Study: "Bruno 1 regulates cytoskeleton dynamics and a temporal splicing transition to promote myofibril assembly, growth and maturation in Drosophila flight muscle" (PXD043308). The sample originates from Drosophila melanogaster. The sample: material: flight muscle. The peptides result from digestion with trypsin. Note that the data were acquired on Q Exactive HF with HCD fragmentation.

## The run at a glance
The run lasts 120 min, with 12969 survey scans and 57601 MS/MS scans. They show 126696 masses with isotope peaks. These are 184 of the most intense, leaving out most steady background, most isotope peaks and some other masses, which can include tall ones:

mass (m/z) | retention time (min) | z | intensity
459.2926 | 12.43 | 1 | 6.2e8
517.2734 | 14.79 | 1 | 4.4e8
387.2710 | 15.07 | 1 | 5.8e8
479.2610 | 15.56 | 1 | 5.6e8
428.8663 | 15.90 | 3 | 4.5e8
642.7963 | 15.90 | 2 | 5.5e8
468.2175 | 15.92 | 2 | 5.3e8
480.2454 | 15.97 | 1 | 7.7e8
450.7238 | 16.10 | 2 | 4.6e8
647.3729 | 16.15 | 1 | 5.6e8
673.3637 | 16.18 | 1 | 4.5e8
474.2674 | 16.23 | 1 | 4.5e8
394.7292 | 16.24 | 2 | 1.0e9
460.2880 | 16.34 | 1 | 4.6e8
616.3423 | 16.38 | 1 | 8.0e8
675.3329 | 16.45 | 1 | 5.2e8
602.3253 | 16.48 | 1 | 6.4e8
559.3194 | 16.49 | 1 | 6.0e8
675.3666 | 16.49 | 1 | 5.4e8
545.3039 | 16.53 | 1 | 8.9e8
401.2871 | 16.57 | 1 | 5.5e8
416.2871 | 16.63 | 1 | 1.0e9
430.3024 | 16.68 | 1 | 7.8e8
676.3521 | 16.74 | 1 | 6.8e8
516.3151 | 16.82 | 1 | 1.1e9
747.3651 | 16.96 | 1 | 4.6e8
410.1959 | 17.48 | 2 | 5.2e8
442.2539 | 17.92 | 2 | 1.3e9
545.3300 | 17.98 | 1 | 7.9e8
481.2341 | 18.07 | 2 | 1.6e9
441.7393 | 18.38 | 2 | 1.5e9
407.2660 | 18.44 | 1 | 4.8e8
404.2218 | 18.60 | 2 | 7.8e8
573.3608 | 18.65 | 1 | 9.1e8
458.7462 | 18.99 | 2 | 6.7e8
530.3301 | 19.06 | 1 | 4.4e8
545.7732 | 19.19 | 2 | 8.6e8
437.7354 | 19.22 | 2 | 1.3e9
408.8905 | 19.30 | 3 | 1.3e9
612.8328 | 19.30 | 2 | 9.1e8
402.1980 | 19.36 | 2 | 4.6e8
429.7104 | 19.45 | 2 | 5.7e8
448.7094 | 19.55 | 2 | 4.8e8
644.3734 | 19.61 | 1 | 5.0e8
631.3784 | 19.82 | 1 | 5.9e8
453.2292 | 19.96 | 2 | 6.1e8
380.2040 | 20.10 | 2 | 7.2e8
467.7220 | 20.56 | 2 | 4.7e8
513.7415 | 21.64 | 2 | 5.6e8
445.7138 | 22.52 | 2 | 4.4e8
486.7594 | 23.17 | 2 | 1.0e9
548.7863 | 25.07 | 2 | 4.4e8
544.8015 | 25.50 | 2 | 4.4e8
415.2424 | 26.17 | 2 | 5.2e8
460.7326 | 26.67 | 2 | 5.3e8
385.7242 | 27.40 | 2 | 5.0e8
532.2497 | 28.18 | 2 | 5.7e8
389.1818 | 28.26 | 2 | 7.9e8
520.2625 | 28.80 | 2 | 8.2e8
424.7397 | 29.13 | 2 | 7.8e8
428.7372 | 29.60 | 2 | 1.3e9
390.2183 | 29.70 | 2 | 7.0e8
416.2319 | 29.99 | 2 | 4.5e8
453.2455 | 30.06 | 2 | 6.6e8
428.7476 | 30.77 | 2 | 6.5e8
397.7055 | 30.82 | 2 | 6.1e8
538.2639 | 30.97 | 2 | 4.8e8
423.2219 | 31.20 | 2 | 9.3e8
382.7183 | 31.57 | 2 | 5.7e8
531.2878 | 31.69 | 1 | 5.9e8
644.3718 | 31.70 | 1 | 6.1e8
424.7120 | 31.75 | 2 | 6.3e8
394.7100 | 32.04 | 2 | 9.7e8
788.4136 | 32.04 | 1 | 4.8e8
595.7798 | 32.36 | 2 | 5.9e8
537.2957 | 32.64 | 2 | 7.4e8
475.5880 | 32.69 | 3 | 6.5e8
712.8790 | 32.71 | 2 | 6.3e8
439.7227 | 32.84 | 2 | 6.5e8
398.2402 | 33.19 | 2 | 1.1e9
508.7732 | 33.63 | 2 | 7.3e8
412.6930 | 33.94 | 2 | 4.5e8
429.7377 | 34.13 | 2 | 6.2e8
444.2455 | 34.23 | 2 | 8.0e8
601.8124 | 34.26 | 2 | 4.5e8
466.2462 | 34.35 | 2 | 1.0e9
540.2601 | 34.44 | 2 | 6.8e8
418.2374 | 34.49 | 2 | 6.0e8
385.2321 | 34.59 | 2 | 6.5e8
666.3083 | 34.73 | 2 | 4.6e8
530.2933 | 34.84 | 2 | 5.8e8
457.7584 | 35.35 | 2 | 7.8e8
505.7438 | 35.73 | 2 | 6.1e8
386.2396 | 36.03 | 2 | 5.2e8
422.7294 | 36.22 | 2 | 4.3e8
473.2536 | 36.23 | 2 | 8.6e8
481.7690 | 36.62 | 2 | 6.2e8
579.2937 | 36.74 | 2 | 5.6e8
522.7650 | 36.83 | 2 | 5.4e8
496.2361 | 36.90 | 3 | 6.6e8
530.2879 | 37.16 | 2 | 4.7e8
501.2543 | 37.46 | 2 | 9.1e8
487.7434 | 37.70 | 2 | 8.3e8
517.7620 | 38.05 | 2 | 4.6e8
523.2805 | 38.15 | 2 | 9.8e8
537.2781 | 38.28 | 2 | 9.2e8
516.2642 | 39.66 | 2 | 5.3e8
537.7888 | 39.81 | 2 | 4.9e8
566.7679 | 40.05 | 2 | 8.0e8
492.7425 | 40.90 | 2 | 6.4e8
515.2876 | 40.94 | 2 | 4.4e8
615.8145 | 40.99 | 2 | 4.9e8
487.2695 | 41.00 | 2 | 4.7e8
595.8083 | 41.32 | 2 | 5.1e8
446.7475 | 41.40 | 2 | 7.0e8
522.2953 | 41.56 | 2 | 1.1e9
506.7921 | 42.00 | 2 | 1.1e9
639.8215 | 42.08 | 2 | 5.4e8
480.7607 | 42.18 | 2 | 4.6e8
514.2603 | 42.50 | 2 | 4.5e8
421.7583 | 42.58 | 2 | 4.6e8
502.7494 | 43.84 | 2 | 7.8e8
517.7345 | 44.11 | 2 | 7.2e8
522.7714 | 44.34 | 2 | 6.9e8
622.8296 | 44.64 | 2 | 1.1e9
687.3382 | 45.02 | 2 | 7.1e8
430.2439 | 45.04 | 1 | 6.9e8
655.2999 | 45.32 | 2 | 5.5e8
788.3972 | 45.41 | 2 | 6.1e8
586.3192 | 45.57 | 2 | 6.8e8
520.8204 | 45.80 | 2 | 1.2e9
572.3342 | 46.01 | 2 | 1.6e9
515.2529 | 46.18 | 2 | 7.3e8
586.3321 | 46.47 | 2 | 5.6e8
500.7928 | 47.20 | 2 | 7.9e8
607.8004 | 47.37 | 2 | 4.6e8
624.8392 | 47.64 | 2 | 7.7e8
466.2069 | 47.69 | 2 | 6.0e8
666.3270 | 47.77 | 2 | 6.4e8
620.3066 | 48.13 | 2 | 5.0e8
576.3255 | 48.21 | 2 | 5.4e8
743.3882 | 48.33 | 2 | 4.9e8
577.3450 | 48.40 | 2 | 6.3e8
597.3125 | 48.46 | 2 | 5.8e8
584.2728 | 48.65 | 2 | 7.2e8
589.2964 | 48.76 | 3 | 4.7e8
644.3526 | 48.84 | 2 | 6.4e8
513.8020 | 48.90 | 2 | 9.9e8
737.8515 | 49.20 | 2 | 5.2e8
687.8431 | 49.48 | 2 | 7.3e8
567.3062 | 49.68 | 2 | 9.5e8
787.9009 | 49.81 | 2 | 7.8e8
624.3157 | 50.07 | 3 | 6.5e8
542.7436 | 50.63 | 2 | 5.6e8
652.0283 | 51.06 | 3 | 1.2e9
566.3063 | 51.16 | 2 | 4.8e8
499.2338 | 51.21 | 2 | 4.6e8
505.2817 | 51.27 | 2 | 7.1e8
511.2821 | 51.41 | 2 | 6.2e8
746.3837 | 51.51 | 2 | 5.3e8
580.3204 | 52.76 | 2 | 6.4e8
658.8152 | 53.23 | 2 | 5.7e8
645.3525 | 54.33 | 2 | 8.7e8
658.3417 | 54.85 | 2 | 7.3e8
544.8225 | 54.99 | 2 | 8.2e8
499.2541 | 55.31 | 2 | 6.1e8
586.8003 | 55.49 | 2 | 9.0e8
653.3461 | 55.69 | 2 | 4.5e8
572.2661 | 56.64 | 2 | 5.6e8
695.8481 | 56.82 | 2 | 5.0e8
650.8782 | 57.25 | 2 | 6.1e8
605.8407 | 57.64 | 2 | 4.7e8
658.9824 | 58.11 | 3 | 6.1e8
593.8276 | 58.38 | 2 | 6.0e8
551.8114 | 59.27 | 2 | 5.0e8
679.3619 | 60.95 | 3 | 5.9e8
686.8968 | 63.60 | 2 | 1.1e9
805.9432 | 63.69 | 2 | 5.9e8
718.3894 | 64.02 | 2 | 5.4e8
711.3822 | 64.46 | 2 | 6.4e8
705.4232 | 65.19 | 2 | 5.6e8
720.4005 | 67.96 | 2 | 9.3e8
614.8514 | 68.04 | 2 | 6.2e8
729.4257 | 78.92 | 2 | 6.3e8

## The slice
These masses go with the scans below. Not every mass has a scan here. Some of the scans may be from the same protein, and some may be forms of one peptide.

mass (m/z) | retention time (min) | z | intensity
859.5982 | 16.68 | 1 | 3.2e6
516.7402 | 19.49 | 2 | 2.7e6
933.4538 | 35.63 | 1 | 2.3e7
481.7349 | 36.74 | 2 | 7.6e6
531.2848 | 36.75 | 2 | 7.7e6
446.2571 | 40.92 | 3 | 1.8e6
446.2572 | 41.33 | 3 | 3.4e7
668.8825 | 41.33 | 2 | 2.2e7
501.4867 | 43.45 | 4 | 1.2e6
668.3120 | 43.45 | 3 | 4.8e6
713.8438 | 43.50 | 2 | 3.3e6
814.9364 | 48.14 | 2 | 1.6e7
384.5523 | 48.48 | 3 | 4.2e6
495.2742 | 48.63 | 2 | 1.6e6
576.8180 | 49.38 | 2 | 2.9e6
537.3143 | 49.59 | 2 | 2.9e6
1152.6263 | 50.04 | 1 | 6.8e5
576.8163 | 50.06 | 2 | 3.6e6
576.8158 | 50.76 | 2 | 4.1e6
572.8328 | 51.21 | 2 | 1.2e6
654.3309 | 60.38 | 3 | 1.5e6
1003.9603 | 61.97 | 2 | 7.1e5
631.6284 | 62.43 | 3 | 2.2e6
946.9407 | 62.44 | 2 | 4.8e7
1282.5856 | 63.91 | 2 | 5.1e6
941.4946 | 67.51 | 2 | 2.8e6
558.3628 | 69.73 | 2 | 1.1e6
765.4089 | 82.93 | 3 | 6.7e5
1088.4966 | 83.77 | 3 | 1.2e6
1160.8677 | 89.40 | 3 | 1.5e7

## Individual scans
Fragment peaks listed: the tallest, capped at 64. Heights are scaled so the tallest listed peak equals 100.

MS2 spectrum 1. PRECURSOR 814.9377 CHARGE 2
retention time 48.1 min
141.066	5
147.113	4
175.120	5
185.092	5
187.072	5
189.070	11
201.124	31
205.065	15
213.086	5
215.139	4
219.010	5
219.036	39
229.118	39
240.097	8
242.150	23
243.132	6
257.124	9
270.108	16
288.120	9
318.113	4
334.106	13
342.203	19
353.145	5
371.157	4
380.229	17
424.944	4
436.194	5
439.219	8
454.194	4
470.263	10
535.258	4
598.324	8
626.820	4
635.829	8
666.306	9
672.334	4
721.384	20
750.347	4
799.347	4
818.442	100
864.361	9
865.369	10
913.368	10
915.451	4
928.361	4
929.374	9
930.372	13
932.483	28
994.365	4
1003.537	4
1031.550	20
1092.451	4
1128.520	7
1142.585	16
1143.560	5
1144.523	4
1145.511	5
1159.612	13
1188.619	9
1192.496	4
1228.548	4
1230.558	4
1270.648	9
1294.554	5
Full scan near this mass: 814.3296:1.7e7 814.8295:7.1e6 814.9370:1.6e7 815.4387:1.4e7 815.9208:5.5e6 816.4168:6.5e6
Annotated peaks: 147.113 = y1 +K, 439.219 = y3 +YE, 721.384 = y5 +PK(+57.02), 818.442 = y6 +P, 932.483 = y7 +N, 1031.550 = y8 +V, 1159.612 = y9 +Q, 229.118 = b2 +DL, 342.203 = b3 +L, 470.263 = b4 +Q, 598.324 = b5 +Q, 915.451 = y7-NH3, 1142.585 = y9-NH3, 1270.648 = y10-NH3, 635.829 = y10-NH3++, 201.124 = a2, 242.150 = internal-LQ, 257.124 = internal-QQ, 380.229 = internal-PPK(+57.02), 672.334 = internal-PPK(+57.02)YE
Best hit: DLLQQVNPPK(+57.02)YEK
Posterior probability: 0.75
Other possibilities: none close
From: Isoform BABDB of Myosin heavy chain, muscle (Mhc, P05661-3) (or a close relative), if the peptide is right

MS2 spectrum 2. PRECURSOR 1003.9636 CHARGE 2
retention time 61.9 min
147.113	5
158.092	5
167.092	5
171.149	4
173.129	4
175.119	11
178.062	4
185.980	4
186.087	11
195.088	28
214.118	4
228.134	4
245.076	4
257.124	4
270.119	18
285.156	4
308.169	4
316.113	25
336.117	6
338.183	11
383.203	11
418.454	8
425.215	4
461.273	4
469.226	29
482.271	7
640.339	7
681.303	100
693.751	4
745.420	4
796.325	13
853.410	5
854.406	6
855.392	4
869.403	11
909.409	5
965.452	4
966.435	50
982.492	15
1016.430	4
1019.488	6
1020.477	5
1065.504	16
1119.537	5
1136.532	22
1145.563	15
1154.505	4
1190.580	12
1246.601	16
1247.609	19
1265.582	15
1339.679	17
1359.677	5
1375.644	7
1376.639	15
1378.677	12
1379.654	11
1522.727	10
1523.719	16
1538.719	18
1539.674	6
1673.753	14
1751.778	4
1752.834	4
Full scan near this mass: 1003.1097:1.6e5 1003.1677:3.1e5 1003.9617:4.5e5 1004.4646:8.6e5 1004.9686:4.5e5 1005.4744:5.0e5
Annotated peaks: 270.119 = y2 +HN, 383.203 = y3 +L, 482.271 = y4 +V, 640.339 = y6 +AS, 869.403 = y8 +ND, 982.492 = y9 +L, 1145.563 = y10 +Y, 1246.601 = y11 +T, 1359.677 = y12 +L, 316.113 = b3 +AED, 1247.609 = y11 13C
Best hit: AEDMSNLTYLNDASVLHN
Posterior probability: 0.99
Other possibilities: none close
From: Isoform BABDB of Myosin heavy chain, muscle (Mhc, P05661-3) (or a close relative)

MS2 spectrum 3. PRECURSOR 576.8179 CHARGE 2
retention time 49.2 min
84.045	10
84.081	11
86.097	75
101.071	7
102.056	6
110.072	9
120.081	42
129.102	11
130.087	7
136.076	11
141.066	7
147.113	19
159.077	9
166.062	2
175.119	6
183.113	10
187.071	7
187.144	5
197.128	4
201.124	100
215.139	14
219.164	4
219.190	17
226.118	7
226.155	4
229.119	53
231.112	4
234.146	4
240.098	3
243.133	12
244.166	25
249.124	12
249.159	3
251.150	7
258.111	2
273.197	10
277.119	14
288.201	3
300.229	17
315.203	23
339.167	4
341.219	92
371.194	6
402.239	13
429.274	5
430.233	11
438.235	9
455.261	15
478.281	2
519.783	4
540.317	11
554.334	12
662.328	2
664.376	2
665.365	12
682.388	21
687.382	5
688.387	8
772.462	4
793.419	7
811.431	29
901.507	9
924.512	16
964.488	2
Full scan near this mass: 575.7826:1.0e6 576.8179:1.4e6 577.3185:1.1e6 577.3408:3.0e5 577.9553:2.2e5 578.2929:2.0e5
Annotated peaks: 147.113 = y1 +K, 244.166 = y2 +P, 341.219 = y3 +P, 455.261 = y4 +N, 554.334 = y5 +V, 682.388 = y6 +Q, 811.431 = y7 +Q(+0.98), 924.512 = y8 +L, 229.119 = b2 +DL, 129.102 = y1-H2O, 130.087 = y1-NH3, 226.155 = y2-H2O, 438.235 = y4-NH3, 665.365 = y6-NH3, 201.124 = a2, 215.139 = internal-LQ(+0.98)-CO, 243.133 = internal-LQ(+0.98), 258.111 = internal-Q(+0.98)Q, 371.194 = internal-LQ(+0.98)Q, 84.045 = Q-NH3 immonium, 84.081 = K-NH3 immonium, 86.097 = L/I immonium, 101.071 = Q immonium
Best hit: DLLQ(+0.98)QVNPPK
Posterior probability: 0.99
Other possibilities: none close
From: Isoform BABDB of Myosin heavy chain, muscle (Mhc, P05661-3) (or a close relative)

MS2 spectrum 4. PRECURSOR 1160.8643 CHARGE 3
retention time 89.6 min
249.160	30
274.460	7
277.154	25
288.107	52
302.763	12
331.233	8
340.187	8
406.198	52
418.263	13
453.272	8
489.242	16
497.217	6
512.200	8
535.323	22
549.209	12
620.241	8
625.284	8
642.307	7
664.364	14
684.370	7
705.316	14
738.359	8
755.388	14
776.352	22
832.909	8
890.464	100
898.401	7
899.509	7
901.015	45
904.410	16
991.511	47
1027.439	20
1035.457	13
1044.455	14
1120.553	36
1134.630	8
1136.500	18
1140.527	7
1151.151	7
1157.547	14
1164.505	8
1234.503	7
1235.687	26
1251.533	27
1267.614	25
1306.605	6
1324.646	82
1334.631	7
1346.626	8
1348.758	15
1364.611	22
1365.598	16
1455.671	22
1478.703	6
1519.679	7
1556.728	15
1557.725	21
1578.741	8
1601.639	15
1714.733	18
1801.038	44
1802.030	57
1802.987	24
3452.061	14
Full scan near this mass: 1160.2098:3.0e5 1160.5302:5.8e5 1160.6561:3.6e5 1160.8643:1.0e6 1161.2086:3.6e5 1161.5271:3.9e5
Annotated peaks: 489.242 = y4, 705.316 = y6 +SE, 776.352 = y7 +A, 904.410 = y8 +Q, 1035.457 = y9 +M, 1136.500 = y10 +T, 1251.533 = y11 +D, 1364.611 = y12 +L, 1578.741 = y14 +TI, 497.217 = b4, 898.401 = b8, 1027.439 = b9 +E, 1601.639 = b15, 1714.733 = b16 +L, 1234.503 = y11-NH3
Best hit: HDMIAC(+57.02)LGETTGEDALWTILDTMQASEEGQR at M+2
Posterior probability: 0.90
Other possibilities: none close
From: Ubiquinone biosynthesis protein COQ4 homolog, mitochondrial (Coq4, Q9VVG6)

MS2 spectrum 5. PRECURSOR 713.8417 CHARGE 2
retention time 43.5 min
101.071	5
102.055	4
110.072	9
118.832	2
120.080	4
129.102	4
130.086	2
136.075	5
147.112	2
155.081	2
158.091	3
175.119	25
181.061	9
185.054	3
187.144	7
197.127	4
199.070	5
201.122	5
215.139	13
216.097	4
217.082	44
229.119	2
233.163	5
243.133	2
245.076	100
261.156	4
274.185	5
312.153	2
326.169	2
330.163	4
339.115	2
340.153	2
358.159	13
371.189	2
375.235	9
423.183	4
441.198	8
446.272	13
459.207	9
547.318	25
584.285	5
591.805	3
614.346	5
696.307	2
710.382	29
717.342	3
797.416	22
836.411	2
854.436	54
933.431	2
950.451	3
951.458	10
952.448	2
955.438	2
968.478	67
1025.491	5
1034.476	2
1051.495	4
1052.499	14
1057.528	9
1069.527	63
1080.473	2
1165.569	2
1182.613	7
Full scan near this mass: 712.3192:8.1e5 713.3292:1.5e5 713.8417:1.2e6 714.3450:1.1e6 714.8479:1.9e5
Annotated peaks: 175.119 = y1 +R, 274.185 = y2 +V, 375.235 = y3 +T, 446.272 = y4 +A, 547.318 = y5 +T, 710.382 = y6 +Y, 797.416 = y7 +S, 854.436 = y8 +G, 968.478 = y9 +N, 1069.527 = y10 +T, 1182.613 = y11 +L, 591.805 = y11++, 245.076 = b2 +DE, 358.159 = b3 +L, 459.207 = b4 +T, 158.091 = y1-NH3, 951.458 = y9-NH3, 1052.499 = y10-NH3, 340.153 = b3-H2O, 441.198 = b4-H2O, 217.082 = a2, 330.163 = a3, 187.144 = internal-LT-CO, 197.127 = internal-LT-H2O, 201.122 = internal-TV, 215.139 = internal-LT, 216.097 = internal-TN, 243.133 = internal-EL, 102.055 = E immonium, 136.075 = Y immonium
Best hit: DELTNGSYTATVR
Posterior probability: 0.99
Other possibilities: none close
From: GH07301p (CT9987, Q9W0J9)

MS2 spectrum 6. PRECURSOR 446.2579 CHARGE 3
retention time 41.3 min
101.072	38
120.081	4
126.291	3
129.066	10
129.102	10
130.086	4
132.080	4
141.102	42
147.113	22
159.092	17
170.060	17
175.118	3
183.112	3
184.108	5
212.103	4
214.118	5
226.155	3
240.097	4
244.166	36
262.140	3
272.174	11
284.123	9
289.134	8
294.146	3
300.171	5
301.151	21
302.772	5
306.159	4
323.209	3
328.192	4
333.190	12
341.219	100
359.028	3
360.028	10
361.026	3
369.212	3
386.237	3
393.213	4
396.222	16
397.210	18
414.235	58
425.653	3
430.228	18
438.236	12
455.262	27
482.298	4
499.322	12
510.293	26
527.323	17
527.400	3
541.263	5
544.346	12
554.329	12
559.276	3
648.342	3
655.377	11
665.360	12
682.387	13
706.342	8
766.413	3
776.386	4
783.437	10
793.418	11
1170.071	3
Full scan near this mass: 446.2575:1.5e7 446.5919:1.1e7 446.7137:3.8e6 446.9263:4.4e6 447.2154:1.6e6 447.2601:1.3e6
Relative to scan 3, the neutral mass is about 184.13 Da heavier. The peaks in common include that scan's y1, y2, y3, y4, y5 and y6.
Annotated peaks: 147.113 = y1 +K, 244.166 = y2 +P, 341.219 = y3 +P, 455.262 = y4 +N, 554.329 = y5 +V, 682.387 = y6 +Q, 301.151 = b2 +(+57.02)-KD, 414.235 = b3 +L, 527.323 = b4 +L, 655.377 = b5 +Q, 328.192 = b5++, 783.437 = b6 +Q, 129.102 = y1-H2O, 130.086 = y1-NH3, 226.155 = y2-H2O, 323.209 = y3-H2O, 438.236 = y4-NH3, 665.360 = y6-NH3, 793.418 = y7-NH3, 284.123 = b2-NH3, 396.222 = b3-H2O, 397.210 = b3-NH3, 510.293 = b4-NH3, 766.413 = b6-NH3, 386.237 = a3, 499.322 = a4, 184.108 = internal-NP-CO, 212.103 = internal-NP, 214.118 = internal-VN, 101.072 = Q immonium
Best hit: (+57.02)-KDLLQQVNPPK
Posterior probability: 0.60
Other possibilities: K(+57.02)DLLQQVNPPK (0.10)
Too few site-determining ions to place the modification firmly.
From: Isoform BABDB of Myosin heavy chain, muscle (Mhc, P05661-3) (or a close relative), if the peptide is right

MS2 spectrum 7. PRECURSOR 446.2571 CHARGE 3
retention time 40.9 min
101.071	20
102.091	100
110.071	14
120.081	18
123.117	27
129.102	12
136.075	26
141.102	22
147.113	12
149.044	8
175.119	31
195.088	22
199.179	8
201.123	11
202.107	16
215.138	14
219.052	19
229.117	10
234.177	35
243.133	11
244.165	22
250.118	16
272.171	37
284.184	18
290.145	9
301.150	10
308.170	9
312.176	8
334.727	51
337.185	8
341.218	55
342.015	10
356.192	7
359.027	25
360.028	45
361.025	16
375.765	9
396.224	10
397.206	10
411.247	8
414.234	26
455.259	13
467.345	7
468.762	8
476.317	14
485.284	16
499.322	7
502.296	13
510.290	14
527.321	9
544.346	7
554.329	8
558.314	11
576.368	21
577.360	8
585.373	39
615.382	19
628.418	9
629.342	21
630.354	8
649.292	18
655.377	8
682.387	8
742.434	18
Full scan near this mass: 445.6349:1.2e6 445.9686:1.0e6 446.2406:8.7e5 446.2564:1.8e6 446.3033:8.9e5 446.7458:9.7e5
Compared with scan 3, the neutral mass is about 184.13 Da heavier. Shared peaks include that scan's y1, y2, y3, y4, y5 and y6.
Annotated peaks: 147.113 = y1 +K, 244.165 = y2 +P, 341.218 = y3 +P, 455.259 = y4 +N, 554.329 = y5 +V, 682.387 = y6 +Q, 301.150 = b2 +K(+57.02)D, 414.234 = b3 +L, 527.321 = b4 +L, 655.377 = b5 +Q, 129.102 = y1-H2O, 396.224 = b3-H2O, 397.206 = b3-NH3, 510.290 = b4-NH3, 499.322 = a4, 101.071 = Q immonium
Best hit: K(+57.02)DLLQQVNPPK
Posterior probability: 0.55
Other possibilities: (+57.02)-KDLLQQVNPPK (0.15)
Too few site-determining ions to place the modification firmly.
From: Isoform BABDB of Myosin heavy chain, muscle (Mhc, P05661-3) (or a close relative), if the peptide is right

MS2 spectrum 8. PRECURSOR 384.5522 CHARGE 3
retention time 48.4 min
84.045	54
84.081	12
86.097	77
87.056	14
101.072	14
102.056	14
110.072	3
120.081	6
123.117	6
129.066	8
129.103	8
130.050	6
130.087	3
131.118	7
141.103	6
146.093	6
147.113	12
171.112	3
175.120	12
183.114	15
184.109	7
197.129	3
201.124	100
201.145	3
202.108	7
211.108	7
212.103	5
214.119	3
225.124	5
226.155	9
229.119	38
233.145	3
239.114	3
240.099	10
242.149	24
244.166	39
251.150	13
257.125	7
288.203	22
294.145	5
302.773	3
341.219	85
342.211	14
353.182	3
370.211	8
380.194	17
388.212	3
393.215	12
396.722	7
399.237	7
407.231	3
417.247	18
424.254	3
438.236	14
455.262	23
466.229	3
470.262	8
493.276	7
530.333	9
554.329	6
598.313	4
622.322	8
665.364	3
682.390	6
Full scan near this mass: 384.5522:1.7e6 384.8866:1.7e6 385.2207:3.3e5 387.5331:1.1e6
Compared with scan 3, this peptide measures about 0.99 Da lighter. Shared peaks include that scan's b2, y1, y2, y3, y4, y5 and y6.
Annotated peaks: 147.113 = y1 +K, 244.166 = y2 +P, 341.219 = y3 +P, 171.112 = y3++, 455.262 = y4 +N, 554.329 = y5 +V, 682.390 = y6 +Q, 229.119 = b2 +DL, 470.262 = b4 +LQ, 129.103 = y1-H2O, 130.087 = y1-NH3, 226.155 = y2-H2O, 438.236 = y4-NH3, 665.364 = y6-NH3, 211.108 = b2-H2O, 201.124 = a2, 184.109 = internal-NP-CO, 212.103 = internal-NP, 214.119 = internal-VN, 242.149 = internal-LQ, 257.125 = internal-QQ, 370.211 = internal-LQQ, 84.045 = Q-NH3 immonium, 84.081 = K-NH3 immonium, 86.097 = L/I immonium, 87.056 = N immonium, 101.072 = Q immonium
Best hit: DLLQQVNPPK
Posterior probability: 0.99
Other possibilities: none close
From: Isoform BABDB of Myosin heavy chain, muscle (Mhc, P05661-3) (or a close relative)

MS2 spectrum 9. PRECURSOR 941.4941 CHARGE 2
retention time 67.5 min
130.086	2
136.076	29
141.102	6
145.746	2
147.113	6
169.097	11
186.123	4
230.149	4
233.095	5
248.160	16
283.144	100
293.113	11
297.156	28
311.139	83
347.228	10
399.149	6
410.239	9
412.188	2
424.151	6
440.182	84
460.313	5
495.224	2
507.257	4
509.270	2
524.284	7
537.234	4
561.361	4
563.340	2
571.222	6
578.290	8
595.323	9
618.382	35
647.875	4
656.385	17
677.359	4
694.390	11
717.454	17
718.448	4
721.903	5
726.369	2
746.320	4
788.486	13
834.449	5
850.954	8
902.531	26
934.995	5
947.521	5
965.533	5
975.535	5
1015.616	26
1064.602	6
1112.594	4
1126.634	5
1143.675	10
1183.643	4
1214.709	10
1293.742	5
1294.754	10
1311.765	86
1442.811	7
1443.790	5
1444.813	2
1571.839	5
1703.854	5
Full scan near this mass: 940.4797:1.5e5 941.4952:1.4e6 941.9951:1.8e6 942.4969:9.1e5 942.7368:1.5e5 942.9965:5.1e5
Annotated peaks: 147.113 = y1 +K, 248.160 = y2 +T, 347.228 = y3 +V, 460.313 = y4 +L, 561.361 = y5 +T, 618.382 = y6 +G, 717.454 = y7 +V, 788.486 = y8 +A, 902.531 = y9 +N, 1015.616 = y10 +L, 1143.675 = y11 +Q, 1214.709 = y12 +A, 1311.765 = y13 +P, 656.385 = y13++, 1442.811 = y14 +M, 721.903 = y14++, 1571.839 = y15 +E, 311.139 = b2 +FY, 440.182 = b3 +E, 571.222 = b4 +M, 130.086 = y1-NH3, 230.149 = y2-H2O, 563.340 = y11-H2O++, 1293.742 = y13-H2O, 647.875 = y13-NH3++, 283.144 = a2, 412.188 = a3, 141.102 = internal-PA-CO, 169.097 = internal-PA, 293.113 = internal-YE, 297.156 = internal-PAQ, 410.239 = internal-PAQL, 424.151 = internal-YEM, 524.284 = internal-PAQLN, 595.323 = internal-PAQLNA, 136.076 = Y immonium
Best hit: FYEMPAQLNAVGTLVTK
Posterior probability: 0.99
Other possibilities: none close
From: GH07301p (CT9987, Q9W0J9)

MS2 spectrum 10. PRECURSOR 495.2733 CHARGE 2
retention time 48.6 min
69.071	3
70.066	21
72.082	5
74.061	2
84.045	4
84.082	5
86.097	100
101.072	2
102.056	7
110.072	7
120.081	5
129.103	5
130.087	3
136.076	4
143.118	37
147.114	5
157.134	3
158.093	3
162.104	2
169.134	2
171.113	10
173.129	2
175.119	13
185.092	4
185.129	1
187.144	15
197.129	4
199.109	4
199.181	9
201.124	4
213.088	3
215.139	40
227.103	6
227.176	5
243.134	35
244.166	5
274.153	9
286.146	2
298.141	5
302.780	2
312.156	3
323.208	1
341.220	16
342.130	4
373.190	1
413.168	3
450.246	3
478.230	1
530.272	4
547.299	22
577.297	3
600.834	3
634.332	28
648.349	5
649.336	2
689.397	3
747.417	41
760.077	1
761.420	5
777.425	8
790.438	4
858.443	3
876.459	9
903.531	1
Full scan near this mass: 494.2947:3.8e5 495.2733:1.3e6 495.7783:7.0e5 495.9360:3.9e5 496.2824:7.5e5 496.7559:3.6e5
Annotated peaks: 175.119 = y1 +R, 450.246 = y3 +FQ, 547.299 = y4 +P, 274.153 = y4++, 634.332 = y5 +S, 747.417 = y6 +I, 876.459 = y7 +E, 243.134 = b2 +IE, 158.093 = y1-NH3, 530.272 = y4-NH3, 858.443 = y7-H2O, 215.139 = a2, 173.129 = internal-IS-CO, 185.092 = internal-SP, 201.124 = internal-IS, 373.190 = internal-PFQ, 70.066 = P immonium, 84.045 = E-H2O immonium, 86.097 = L/I immonium, 101.072 = Q immonium, 102.056 = E immonium, 120.081 = F immonium
Best hit: IEISPFQR
Posterior probability: 0.99
Other possibilities: none close
From: Ubiquinone biosynthesis protein COQ4 homolog, mitochondrial (Coq4, Q9VVG6)

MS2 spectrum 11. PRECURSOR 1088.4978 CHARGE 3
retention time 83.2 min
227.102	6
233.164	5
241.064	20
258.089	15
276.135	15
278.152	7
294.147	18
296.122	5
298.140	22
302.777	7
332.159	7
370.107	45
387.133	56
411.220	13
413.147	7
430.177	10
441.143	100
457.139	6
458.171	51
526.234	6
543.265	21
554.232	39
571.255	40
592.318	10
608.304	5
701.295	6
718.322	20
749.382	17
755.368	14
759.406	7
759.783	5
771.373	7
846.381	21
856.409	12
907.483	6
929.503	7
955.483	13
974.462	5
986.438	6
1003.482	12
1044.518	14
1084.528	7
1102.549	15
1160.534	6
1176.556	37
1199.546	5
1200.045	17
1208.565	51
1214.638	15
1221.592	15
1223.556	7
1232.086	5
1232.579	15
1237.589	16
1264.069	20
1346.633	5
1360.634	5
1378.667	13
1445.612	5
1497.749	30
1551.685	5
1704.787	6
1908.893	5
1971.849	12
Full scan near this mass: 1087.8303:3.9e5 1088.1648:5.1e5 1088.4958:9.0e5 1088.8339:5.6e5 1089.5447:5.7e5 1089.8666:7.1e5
Annotated peaks: none
Best hit: no reliable match

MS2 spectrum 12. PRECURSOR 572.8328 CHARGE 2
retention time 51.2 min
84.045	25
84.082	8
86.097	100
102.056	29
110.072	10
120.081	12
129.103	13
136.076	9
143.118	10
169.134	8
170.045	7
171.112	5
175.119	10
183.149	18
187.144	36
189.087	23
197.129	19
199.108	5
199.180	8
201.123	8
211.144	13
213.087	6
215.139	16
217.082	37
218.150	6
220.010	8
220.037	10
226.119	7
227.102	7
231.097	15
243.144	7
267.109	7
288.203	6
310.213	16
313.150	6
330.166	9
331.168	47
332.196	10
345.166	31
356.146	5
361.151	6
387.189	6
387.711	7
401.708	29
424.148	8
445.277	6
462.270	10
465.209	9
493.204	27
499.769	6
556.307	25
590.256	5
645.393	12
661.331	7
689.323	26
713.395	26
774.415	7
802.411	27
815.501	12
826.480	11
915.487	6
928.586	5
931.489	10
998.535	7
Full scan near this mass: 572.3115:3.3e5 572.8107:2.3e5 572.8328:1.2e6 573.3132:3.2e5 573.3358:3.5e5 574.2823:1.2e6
Annotated peaks: 218.150 = y2 +KA, 332.196 = y3 +N, 445.277 = y4 +L, 645.393 = y6 +TV, 815.501 = y8 +GI, 928.586 = y9 +L, 217.082 = b2 +SE, 330.166 = b3 +L, 387.189 = b4 +G, 201.123 = y2-NH3, 189.087 = a2, 84.045 = E-H2O immonium, 84.082 = K-NH3 immonium, 86.097 = L/I immonium, 102.056 = E immonium
Best hit: SELGITVLNKA
Posterior probability: 0.99
Other possibilities: none close
From: Ubiquinone biosynthesis protein COQ4 homolog, mitochondrial (Coq4, Q9VVG6)

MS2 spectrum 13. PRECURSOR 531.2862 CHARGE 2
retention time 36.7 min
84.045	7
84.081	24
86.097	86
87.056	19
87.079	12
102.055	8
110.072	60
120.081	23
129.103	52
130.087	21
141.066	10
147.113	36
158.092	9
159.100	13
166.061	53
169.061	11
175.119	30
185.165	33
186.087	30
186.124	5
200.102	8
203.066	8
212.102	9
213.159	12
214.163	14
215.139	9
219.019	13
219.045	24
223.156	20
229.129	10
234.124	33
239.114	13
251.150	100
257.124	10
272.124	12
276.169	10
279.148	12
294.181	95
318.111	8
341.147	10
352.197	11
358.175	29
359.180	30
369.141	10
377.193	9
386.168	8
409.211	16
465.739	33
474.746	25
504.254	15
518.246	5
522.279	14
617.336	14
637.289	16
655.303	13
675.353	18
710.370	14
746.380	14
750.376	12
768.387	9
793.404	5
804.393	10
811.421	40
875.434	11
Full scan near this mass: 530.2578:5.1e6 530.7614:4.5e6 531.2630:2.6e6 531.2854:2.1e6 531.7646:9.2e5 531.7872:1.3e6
Annotated peaks: 147.113 = y1 +K, 294.181 = y2 +F, 409.211 = y3 +D, 710.370 = y6 +STI, 811.421 = y7 +T, 474.746 = y8++ +H, 251.150 = b2 +IH, 352.197 = b3 +T, 768.387 = b7, 129.103 = y1-H2O, 130.087 = y1-NH3, 276.169 = y2-H2O, 793.404 = y7-H2O, 465.739 = y8-H2O++, 750.376 = b7-H2O, 223.156 = a2, 522.279 = precursor-H2O++, 215.139 = internal-TI, 239.114 = internal-HT, 84.081 = K-NH3 immonium, 86.097 = L/I immonium, 110.072 = H immonium, 120.081 = F immonium
Best hit: IHTSTIDFK
Posterior probability: 0.99
Other possibilities: none close
From: Ubiquinone biosynthesis protein COQ4 homolog, mitochondrial (Coq4, Q9VVG6)

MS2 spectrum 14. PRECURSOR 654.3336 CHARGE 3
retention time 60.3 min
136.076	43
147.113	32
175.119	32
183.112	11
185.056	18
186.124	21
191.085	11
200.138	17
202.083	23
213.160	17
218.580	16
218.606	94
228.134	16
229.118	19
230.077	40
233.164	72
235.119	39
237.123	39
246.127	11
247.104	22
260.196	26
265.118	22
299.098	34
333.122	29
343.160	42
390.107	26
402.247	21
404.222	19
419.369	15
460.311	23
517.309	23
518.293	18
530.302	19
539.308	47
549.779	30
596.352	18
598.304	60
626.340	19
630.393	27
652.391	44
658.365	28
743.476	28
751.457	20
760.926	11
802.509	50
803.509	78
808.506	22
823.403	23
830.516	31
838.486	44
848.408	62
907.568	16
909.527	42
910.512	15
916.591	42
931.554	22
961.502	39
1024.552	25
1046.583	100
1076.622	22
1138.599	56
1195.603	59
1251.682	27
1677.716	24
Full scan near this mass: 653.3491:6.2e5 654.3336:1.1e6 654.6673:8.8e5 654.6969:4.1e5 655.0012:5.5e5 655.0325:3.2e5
Annotated peaks: 175.119 = y1 +R, 402.247 = y3 +NL, 539.308 = y4 +H, 652.391 = y5 +L, 751.457 = y6 +V, 838.486 = y7 +S, 909.527 = y8 +A, 1024.552 = y9 +D, 1138.599 = y10 +N, 1251.682 = y11 +L, 626.340 = y11++, 333.122 = b3 +MSN, 823.403 = b7, 191.085 = a2, 343.160 = internal-LND, 136.076 = Y immonium
Best hit: MSNLTYLNDASVLHNLR
Posterior probability: 0.99
Other possibilities: none close
From: Isoform BABDB of Myosin heavy chain, muscle (Mhc, P05661-3) (or a close relative)

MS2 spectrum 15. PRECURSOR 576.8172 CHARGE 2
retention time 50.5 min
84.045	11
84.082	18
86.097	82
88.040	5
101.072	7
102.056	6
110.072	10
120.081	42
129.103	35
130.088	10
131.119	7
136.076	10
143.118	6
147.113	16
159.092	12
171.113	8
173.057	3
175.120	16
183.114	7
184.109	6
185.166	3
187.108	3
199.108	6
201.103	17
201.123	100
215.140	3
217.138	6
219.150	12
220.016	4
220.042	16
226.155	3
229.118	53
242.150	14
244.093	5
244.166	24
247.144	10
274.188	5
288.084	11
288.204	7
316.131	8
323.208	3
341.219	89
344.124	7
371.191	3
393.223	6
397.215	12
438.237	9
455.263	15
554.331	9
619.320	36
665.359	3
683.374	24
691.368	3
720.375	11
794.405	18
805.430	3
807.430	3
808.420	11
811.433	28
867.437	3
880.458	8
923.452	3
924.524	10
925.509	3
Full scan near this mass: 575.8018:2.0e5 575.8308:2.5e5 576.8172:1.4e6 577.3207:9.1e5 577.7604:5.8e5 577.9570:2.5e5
Same precursor as scan 3. A modification may sit on another residue here, which would move the fragments between the two sites. Recurring here: that scan's b2, y1, y2, y3, y4, y5, y7 and y8.
Annotated peaks: 147.113 = y1 +K, 244.166 = y2 +P, 341.219 = y3 +P, 455.263 = y4 +N, 554.331 = y5 +V, 683.374 = y6 +Q(+0.98), 811.433 = y7 +Q, 924.524 = y8 +L, 229.118 = b2 +DL, 129.103 = y1-H2O, 130.088 = y1-NH3, 226.155 = y2-H2O, 323.208 = y3-H2O, 438.237 = y4-NH3, 794.405 = b7-H2O, 88.040 = a1, 201.123 = a2, 242.150 = internal-LQ, 371.191 = internal-LQQ(+0.98), 84.045 = Q-NH3 immonium, 84.082 = K-NH3 immonium, 86.097 = L/I immonium, 101.072 = Q immonium
Best hit: DLLQQ(+0.98)VNPPK
Posterior probability: 0.98
Other possibilities: none close
From: Isoform BABDB of Myosin heavy chain, muscle (Mhc, P05661-3) (or a close relative)

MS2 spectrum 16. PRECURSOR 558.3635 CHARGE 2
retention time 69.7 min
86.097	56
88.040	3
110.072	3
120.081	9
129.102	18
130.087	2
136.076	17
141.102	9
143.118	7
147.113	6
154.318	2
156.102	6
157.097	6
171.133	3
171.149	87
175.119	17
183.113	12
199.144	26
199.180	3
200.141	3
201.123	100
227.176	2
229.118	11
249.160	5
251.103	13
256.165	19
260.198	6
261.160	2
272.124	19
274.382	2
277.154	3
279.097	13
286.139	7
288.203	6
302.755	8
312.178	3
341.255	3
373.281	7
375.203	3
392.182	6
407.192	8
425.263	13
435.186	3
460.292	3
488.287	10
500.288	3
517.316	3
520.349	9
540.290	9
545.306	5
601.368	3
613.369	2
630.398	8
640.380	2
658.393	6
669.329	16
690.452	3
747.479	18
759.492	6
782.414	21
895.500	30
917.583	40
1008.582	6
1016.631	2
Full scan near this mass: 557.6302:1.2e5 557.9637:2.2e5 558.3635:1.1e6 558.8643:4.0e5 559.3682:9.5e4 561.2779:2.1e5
Annotated peaks: 147.113 = y1 +K, 260.198 = y2 +I, 373.281 = y3 +L, 520.349 = y4 +F, 690.452 = y6 +GI, 747.479 = y7 +G, 917.583 = y9 +GL, 199.144 = b2 +VV, 256.165 = b3 +G, 129.102 = y1-H2O, 130.087 = y1-NH3, 171.149 = a2, 375.203 = internal-GGIF, 86.097 = L/I immonium, 120.081 = F immonium
Best hit: VVGLGGIFLIK
Posterior probability: 0.99
Other possibilities: none close
From: GH07301p (CT9987, Q9W0J9)
Likely co-fragmented peptide: DLGVDYILLEDLHR (3+, m/z 557.63): 175.119 = y1, 229.118 = b2, 286.139 = b3, 312.178 = y2, 425.263 = y3, 540.290 = y4, 669.329 = y5, 782.414 = y6, 895.500 = y7, 1008.582 = y8

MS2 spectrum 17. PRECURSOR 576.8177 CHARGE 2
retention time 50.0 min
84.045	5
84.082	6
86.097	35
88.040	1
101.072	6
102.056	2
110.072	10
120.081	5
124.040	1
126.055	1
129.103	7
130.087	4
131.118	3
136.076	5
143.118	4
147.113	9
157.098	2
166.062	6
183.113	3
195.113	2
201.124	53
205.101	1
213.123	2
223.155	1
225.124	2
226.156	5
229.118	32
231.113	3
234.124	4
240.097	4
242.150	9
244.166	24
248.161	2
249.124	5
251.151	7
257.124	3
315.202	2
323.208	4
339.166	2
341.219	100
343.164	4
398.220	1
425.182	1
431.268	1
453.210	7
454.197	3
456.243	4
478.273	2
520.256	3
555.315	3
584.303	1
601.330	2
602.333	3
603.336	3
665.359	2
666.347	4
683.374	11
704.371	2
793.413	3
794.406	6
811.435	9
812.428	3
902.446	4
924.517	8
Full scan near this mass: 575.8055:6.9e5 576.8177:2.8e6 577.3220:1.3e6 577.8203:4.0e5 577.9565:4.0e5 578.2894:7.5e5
Same precursor as scan 3. A modification may sit on another residue here, which would move the fragments between the two sites. Shared peaks include scan 3's b2, y1, y2, y3, y7 and y8.
Annotated peaks: 147.113 = y1 +K, 244.166 = y2 +P, 341.219 = y3 +P, 456.243 = y4 +N(+0.98), 555.315 = y5 +V, 683.374 = y6 +Q, 811.435 = y7 +Q, 924.517 = y8 +L, 229.118 = b2 +DL, 129.103 = y1-H2O, 130.087 = y1-NH3, 226.156 = y2-H2O, 323.208 = y3-H2O, 666.347 = y6-NH3, 794.406 = b7-H2O, 88.040 = a1, 201.124 = a2, 195.113 = internal-PP, 242.150 = internal-LQ, 257.124 = internal-QQ, 343.164 = internal-QVN(+0.98), 84.045 = Q-NH3 immonium, 84.082 = K-NH3 immonium, 86.097 = L/I immonium, 101.072 = Q immonium
Best hit: DLLQQVN(+0.98)PPK
Posterior probability: 0.99
Other possibilities: none close
From: Isoform BABDB of Myosin heavy chain, muscle (Mhc, P05661-3) (or a close relative)

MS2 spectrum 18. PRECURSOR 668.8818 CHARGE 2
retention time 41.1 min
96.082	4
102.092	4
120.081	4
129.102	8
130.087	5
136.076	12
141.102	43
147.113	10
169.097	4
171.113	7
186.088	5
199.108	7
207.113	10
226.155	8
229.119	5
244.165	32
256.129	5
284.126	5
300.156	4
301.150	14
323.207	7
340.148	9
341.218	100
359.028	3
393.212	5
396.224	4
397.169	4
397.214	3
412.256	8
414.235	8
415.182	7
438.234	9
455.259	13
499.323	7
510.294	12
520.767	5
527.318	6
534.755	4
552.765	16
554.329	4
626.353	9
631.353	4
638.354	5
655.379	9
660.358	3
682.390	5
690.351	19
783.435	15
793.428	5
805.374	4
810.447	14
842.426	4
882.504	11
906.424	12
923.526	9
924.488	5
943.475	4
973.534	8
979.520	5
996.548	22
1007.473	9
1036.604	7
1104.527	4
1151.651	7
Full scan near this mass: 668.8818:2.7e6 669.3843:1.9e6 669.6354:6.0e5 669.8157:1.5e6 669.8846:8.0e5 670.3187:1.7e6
Against scan 8, the neutral mass is about 185.11 Da heavier. Shared peaks include that scan's y1, y2, y3, y4, y5 and y6. Moved by the same mass: scan 8's b2 to 414.235 (b3 here), b4 to 655.379 (b5 here).
Annotated peaks: 147.113 = y1 +K, 244.165 = y2 +P, 341.218 = y3 +P, 455.259 = y4 +N, 554.329 = y5 +V, 682.390 = y6 +Q, 810.447 = y7 +Q, 923.526 = y8 +L, 1151.651 = y10 +DL, 301.150 = b2 +K(+57.02)D, 414.235 = b3 +L, 527.318 = b4 +L, 655.379 = b5 +Q, 783.435 = b6 +Q, 882.504 = b7 +V, 996.548 = b8 +N, 129.102 = y1-H2O, 130.087 = y1-NH3, 226.155 = y2-H2O, 323.207 = y3-H2O, 438.234 = y4-NH3, 284.126 = b2-NH3, 396.224 = b3-H2O, 510.294 = b4-NH3, 638.354 = b5-NH3, 979.520 = b8-NH3, 499.323 = a4, 229.119 = internal-DL
Best hit: K(+57.02)DLLQQVNPPK
Posterior probability: 0.55
Other possibilities: (+57.02)-KDLLQQVNPPK (0.35)
Too few site-determining ions to place the modification firmly.
From: Isoform BABDB of Myosin heavy chain, muscle (Mhc, P05661-3) (or a close relative)

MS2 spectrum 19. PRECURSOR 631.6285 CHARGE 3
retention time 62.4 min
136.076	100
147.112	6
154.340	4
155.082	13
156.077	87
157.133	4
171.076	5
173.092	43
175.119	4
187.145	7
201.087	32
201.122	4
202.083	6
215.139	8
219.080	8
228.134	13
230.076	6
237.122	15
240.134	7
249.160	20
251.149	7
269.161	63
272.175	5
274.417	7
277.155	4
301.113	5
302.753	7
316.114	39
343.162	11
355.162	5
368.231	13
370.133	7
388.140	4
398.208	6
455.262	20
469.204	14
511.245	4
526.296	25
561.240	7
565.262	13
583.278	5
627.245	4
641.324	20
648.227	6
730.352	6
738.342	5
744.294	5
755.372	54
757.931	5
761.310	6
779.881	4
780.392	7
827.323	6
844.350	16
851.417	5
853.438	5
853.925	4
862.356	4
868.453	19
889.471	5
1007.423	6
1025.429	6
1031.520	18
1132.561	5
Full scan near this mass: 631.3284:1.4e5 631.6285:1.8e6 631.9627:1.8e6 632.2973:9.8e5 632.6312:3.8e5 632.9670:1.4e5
Relative to scan 2, this peptide measures about 114.05 Da lighter. Recurring here: that scan's b3. Moved by the same mass: that scan's y3 to 269.161 (y2 here), y4 to 368.231 (y3 here), y6 to 526.296 (y5 here), y8 to 755.372 (y7 here), y9 to 868.453 (y8 here).
Annotated peaks: 156.077 = y1 +H, 269.161 = y2 +L, 368.231 = y3 +V, 455.262 = y4 +S, 228.134 = y4++, 526.296 = y5 +A, 641.324 = y6 +D, 755.372 = y7 +N, 868.453 = y8 +L, 1031.520 = y9 +Y, 1132.561 = y10 +T, 201.087 = b2 +AE, 316.114 = b3 +D, 648.227 = b6 +MSN, 761.310 = b7 +L, 862.356 = b8 +T, 1025.429 = b9 +Y, 251.149 = y2-H2O, 738.342 = y7-NH3, 851.417 = y8-NH3, 780.392 = y14-H2O++, 744.294 = b7-NH3, 844.350 = b8-H2O, 1007.423 = b9-H2O, 173.092 = a2, 187.145 = internal-LT-CO, 202.083 = internal-SN, 215.139 = internal-LT, 219.080 = internal-MS, 230.076 = internal-ND, 249.160 = internal-YL-CO, 277.155 = internal-YL, 301.113 = internal-NDA, 343.162 = internal-LND, 136.076 = Y immonium
Best hit: AEDMSNLTYLNDASVLH
Posterior probability: 0.99
Other possibilities: none close
From: Isoform BABDB of Myosin heavy chain, muscle (Mhc, P05661-3) (or a close relative)

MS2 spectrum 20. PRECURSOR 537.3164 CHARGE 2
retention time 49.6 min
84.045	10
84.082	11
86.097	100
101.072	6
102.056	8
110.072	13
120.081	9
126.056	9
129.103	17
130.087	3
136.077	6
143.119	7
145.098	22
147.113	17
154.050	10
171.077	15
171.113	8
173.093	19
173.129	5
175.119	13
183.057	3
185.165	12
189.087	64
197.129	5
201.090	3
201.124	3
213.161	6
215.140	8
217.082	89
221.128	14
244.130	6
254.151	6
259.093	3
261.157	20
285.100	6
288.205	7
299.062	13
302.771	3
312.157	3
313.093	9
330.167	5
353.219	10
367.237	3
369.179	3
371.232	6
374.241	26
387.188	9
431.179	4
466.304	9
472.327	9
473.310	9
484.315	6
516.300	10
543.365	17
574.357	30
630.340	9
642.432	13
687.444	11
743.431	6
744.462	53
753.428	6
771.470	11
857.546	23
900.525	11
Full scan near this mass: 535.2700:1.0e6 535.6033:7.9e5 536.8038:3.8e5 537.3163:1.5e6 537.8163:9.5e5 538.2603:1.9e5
Compared with scan 12, this peptide measures about 71.03 Da lighter. Recurring here: that scan's b2, b3 and b4. Moved by the same mass: that scan's y2 to 147.113 (y1 here), y3 to 261.157 (y2 here), y4 to 374.241 (y3 here), y6 to 574.357 (y5 here), y8 to 744.462 (y7 here).
Annotated peaks: 147.113 = y1 +K, 261.157 = y2 +N, 374.241 = y3 +L, 473.310 = y4 +V, 574.357 = y5 +T, 687.444 = y6 +I, 744.462 = y7 +G, 857.546 = y8 +L, 217.082 = b2 +SE, 330.167 = b3 +L, 387.188 = b4 +G, 129.103 = y1-H2O, 130.087 = y1-NH3, 244.130 = y2-NH3, 312.157 = b3-H2O, 369.179 = b4-H2O, 189.087 = a2, 143.119 = internal-LG-CO, 171.113 = internal-LG, 173.129 = internal-TV-CO, 185.165 = internal-VL-CO, 197.129 = internal-IT-H2O, 201.124 = internal-TV, 213.161 = internal-VL, 215.140 = internal-IT, 371.232 = internal-GITV, 84.045 = E-H2O immonium, 84.082 = K-NH3 immonium, 86.097 = L/I immonium, 102.056 = E immonium
Best hit: SELGITVLNK
Posterior probability: 0.99
Other possibilities: none close
From: Ubiquinone biosynthesis protein COQ4 homolog, mitochondrial (Coq4, Q9VVG6)

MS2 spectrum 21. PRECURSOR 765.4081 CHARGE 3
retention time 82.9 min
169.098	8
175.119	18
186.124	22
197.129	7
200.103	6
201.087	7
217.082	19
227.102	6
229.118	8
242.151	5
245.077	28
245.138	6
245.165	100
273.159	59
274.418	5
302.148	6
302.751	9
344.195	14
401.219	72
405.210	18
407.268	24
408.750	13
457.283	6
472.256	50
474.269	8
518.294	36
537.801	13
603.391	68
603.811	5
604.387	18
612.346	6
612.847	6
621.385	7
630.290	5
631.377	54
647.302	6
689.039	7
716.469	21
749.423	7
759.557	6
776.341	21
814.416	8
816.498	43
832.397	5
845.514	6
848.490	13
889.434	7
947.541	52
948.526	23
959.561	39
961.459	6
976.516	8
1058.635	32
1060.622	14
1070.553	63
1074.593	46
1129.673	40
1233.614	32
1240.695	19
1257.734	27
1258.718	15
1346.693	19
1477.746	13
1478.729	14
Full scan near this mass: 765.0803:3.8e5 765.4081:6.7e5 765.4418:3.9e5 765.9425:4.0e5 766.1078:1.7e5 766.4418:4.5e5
Annotated peaks: none
Best hit: none found

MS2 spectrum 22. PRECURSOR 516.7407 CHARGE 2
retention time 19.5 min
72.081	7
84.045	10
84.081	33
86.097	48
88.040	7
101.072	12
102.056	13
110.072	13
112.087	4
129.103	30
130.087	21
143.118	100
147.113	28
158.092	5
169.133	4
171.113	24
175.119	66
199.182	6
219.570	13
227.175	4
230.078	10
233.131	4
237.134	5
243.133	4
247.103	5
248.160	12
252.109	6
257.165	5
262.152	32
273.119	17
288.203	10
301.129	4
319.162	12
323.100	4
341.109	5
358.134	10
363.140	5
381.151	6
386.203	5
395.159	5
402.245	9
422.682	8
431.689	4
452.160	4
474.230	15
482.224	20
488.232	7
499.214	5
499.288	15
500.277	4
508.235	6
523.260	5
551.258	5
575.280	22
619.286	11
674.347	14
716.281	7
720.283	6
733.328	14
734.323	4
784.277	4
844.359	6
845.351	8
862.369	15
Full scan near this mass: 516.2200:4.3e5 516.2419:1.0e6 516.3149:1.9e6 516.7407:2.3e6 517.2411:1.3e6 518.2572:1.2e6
Annotated peaks: 147.113 = y1 +K, 319.162 = y3 +GD, 482.224 = y4 +Y, 619.286 = y5 +H, 733.328 = y6 +N, 862.369 = y7 +E, 431.689 = y7++, 488.232 = y8++ +L, 171.113 = b2 +GL, 551.258 = b5 +ENH, 129.103 = y1-H2O, 130.087 = y1-NH3, 844.359 = y7-H2O, 845.351 = y7-NH3, 422.682 = y7-H2O++, 143.118 = a2, 523.260 = a5, 243.133 = internal-LE, 252.109 = internal-NH, 301.129 = internal-HY, 363.140 = internal-ENH-H2O, 381.151 = internal-ENH, 84.045 = E-H2O immonium, 84.081 = K-NH3 immonium, 86.097 = L/I immonium, 88.040 = D immonium, 102.056 = E immonium, 110.072 = H immonium
Best hit: GLENHYGDK
Posterior probability: 0.99
Other possibilities: none close
From: GH07301p (CT9987, Q9W0J9)

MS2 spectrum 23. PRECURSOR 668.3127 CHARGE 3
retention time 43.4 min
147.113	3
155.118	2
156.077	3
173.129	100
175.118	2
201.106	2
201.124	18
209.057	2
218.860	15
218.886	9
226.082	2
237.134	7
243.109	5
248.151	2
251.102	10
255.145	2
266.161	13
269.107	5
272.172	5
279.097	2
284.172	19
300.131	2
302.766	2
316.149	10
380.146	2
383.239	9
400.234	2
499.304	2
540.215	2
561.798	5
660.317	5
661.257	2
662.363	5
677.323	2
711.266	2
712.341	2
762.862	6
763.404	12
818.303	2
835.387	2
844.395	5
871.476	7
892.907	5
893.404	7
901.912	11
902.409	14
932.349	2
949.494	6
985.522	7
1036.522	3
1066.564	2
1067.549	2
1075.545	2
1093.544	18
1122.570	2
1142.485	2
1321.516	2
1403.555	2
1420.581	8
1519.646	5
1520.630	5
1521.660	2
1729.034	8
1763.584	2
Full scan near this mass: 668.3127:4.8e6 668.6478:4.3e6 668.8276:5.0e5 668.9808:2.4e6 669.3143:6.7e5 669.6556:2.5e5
Annotated peaks: 147.113 = y1 +K, 284.172 = y2 +H, 383.239 = y3 +V, 871.476 = y8, 985.522 = y9 +N, 1122.570 = y10 +H, 561.798 = y10++, 712.341 = y13++ +ADD, 762.862 = y14++ +T, 844.395 = y15++ +Y, 901.912 = y16++ +D, 201.124 = b2 +TV, 316.149 = b3 +D, 266.161 = y2-H2O, 835.387 = y15-H2O++, 892.907 = y16-H2O++, 893.404 = y16-NH3++, 173.129 = a2, 237.134 = internal-VH, 251.102 = internal-DY-CO, 279.097 = internal-DY, 380.146 = internal-DYT, 902.409 = y16++ 13C
Best hit: TVDYTADDHNGFNAVVHK
Posterior probability: 0.99
Other possibilities: none close
From: GEO11286p1 (CG7072, Q5U126)
Likely co-fragmented peptide: NQGSWTYVQPR (2+, m/z 668.33): 175.118 = y1, 243.109 = b2, 272.172 = y2, 300.131 = b3, 662.363 = y5, 949.494 = y7, 1036.522 = y8, 1093.544 = y9

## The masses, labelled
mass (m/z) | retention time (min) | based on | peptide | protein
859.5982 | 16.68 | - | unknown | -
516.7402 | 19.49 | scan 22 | GLENHYGDK | GH07301p (Q9W0J9)
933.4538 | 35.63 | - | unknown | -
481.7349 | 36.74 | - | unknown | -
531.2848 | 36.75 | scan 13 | IHTSTIDFK | Coq4
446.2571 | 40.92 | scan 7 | K(+57.02)DLLQQVNPPK (uncertain) | Mhc (or a close relative), if the peptide is right
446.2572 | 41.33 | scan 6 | (+57.02)-KDLLQQVNPPK (uncertain) | Mhc (or a close relative), if the peptide is right
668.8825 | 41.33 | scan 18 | K(+57.02)DLLQQVNPPK (site uncertain) | Mhc (or a close relative)
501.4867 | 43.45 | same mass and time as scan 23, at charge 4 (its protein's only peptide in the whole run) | TVDYTADDHNGFNAVVHK | GEO11286p1 (Q5U126) (rests on one peptide)
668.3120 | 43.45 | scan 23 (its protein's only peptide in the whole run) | TVDYTADDHNGFNAVVHK | GEO11286p1 (Q5U126) (rests on one peptide)
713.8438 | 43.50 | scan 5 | DELTNGSYTATVR | GH07301p (Q9W0J9)
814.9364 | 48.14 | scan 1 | DLLQQVNPPK(+57.02)YEK (uncertain) | Mhc (or a close relative), if the peptide is right
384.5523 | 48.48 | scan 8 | DLLQQVNPPK | Mhc (or a close relative)
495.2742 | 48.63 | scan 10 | IEISPFQR | Coq4
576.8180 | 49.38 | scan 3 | DLLQ(+0.98)QVNPPK | Mhc (or a close relative)
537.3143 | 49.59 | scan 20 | SELGITVLNK | Coq4
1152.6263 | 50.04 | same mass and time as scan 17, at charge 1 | DLLQQVN(+0.98)PPK | Mhc (or a close relative)
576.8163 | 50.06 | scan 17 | DLLQQVN(+0.98)PPK | Mhc (or a close relative)
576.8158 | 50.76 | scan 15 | DLLQQ(+0.98)VNPPK | Mhc (or a close relative)
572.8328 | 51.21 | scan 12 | SELGITVLNKA | Coq4
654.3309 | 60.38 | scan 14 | MSNLTYLNDASVLHNLR | Mhc (or a close relative)
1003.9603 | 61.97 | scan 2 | AEDMSNLTYLNDASVLHN | Mhc (or a close relative)
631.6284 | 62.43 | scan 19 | AEDMSNLTYLNDASVLH | Mhc (or a close relative)
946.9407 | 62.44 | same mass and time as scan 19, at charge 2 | AEDMSNLTYLNDASVLH | Mhc (or a close relative)
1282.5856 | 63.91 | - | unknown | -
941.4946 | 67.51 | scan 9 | FYEMPAQLNAVGTLVTK | GH07301p (Q9W0J9)
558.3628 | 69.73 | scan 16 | VVGLGGIFLIK | GH07301p (Q9W0J9)
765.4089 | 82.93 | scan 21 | unknown | -
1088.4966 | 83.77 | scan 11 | unknown | -
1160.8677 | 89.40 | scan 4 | HDMIAC(+57.02)LGETTGEDALWTILDTMQASEEGQR at M+2 | Coq4

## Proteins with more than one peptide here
- Scans 2, 3, 8, 14, 15, 17, 18 and 19: 5 peptides of Isoform BABDB of Myosin heavy chain, muscle (Mhc, P05661-3). These scans cover residues 74-84 and 88-107 of its 1962 residues. Each could also come from a close relative. Scans 1, 6 and 7 may belong here too.
- Scans 4, 10, 12, 13 and 20: 5 peptides of Ubiquinone biosynthesis protein COQ4 homolog, mitochondrial (Coq4, Q9VVG6). These scans cover residues 50-57, 75-105, 113-121 and 258-268 of its 268 residues.
- Scans 5, 9, 16 and 22: 4 peptides of GH07301p (CT9987, Q9W0J9). These scans cover residues 132-144, 199-218 and 247-263 of its 322 residues.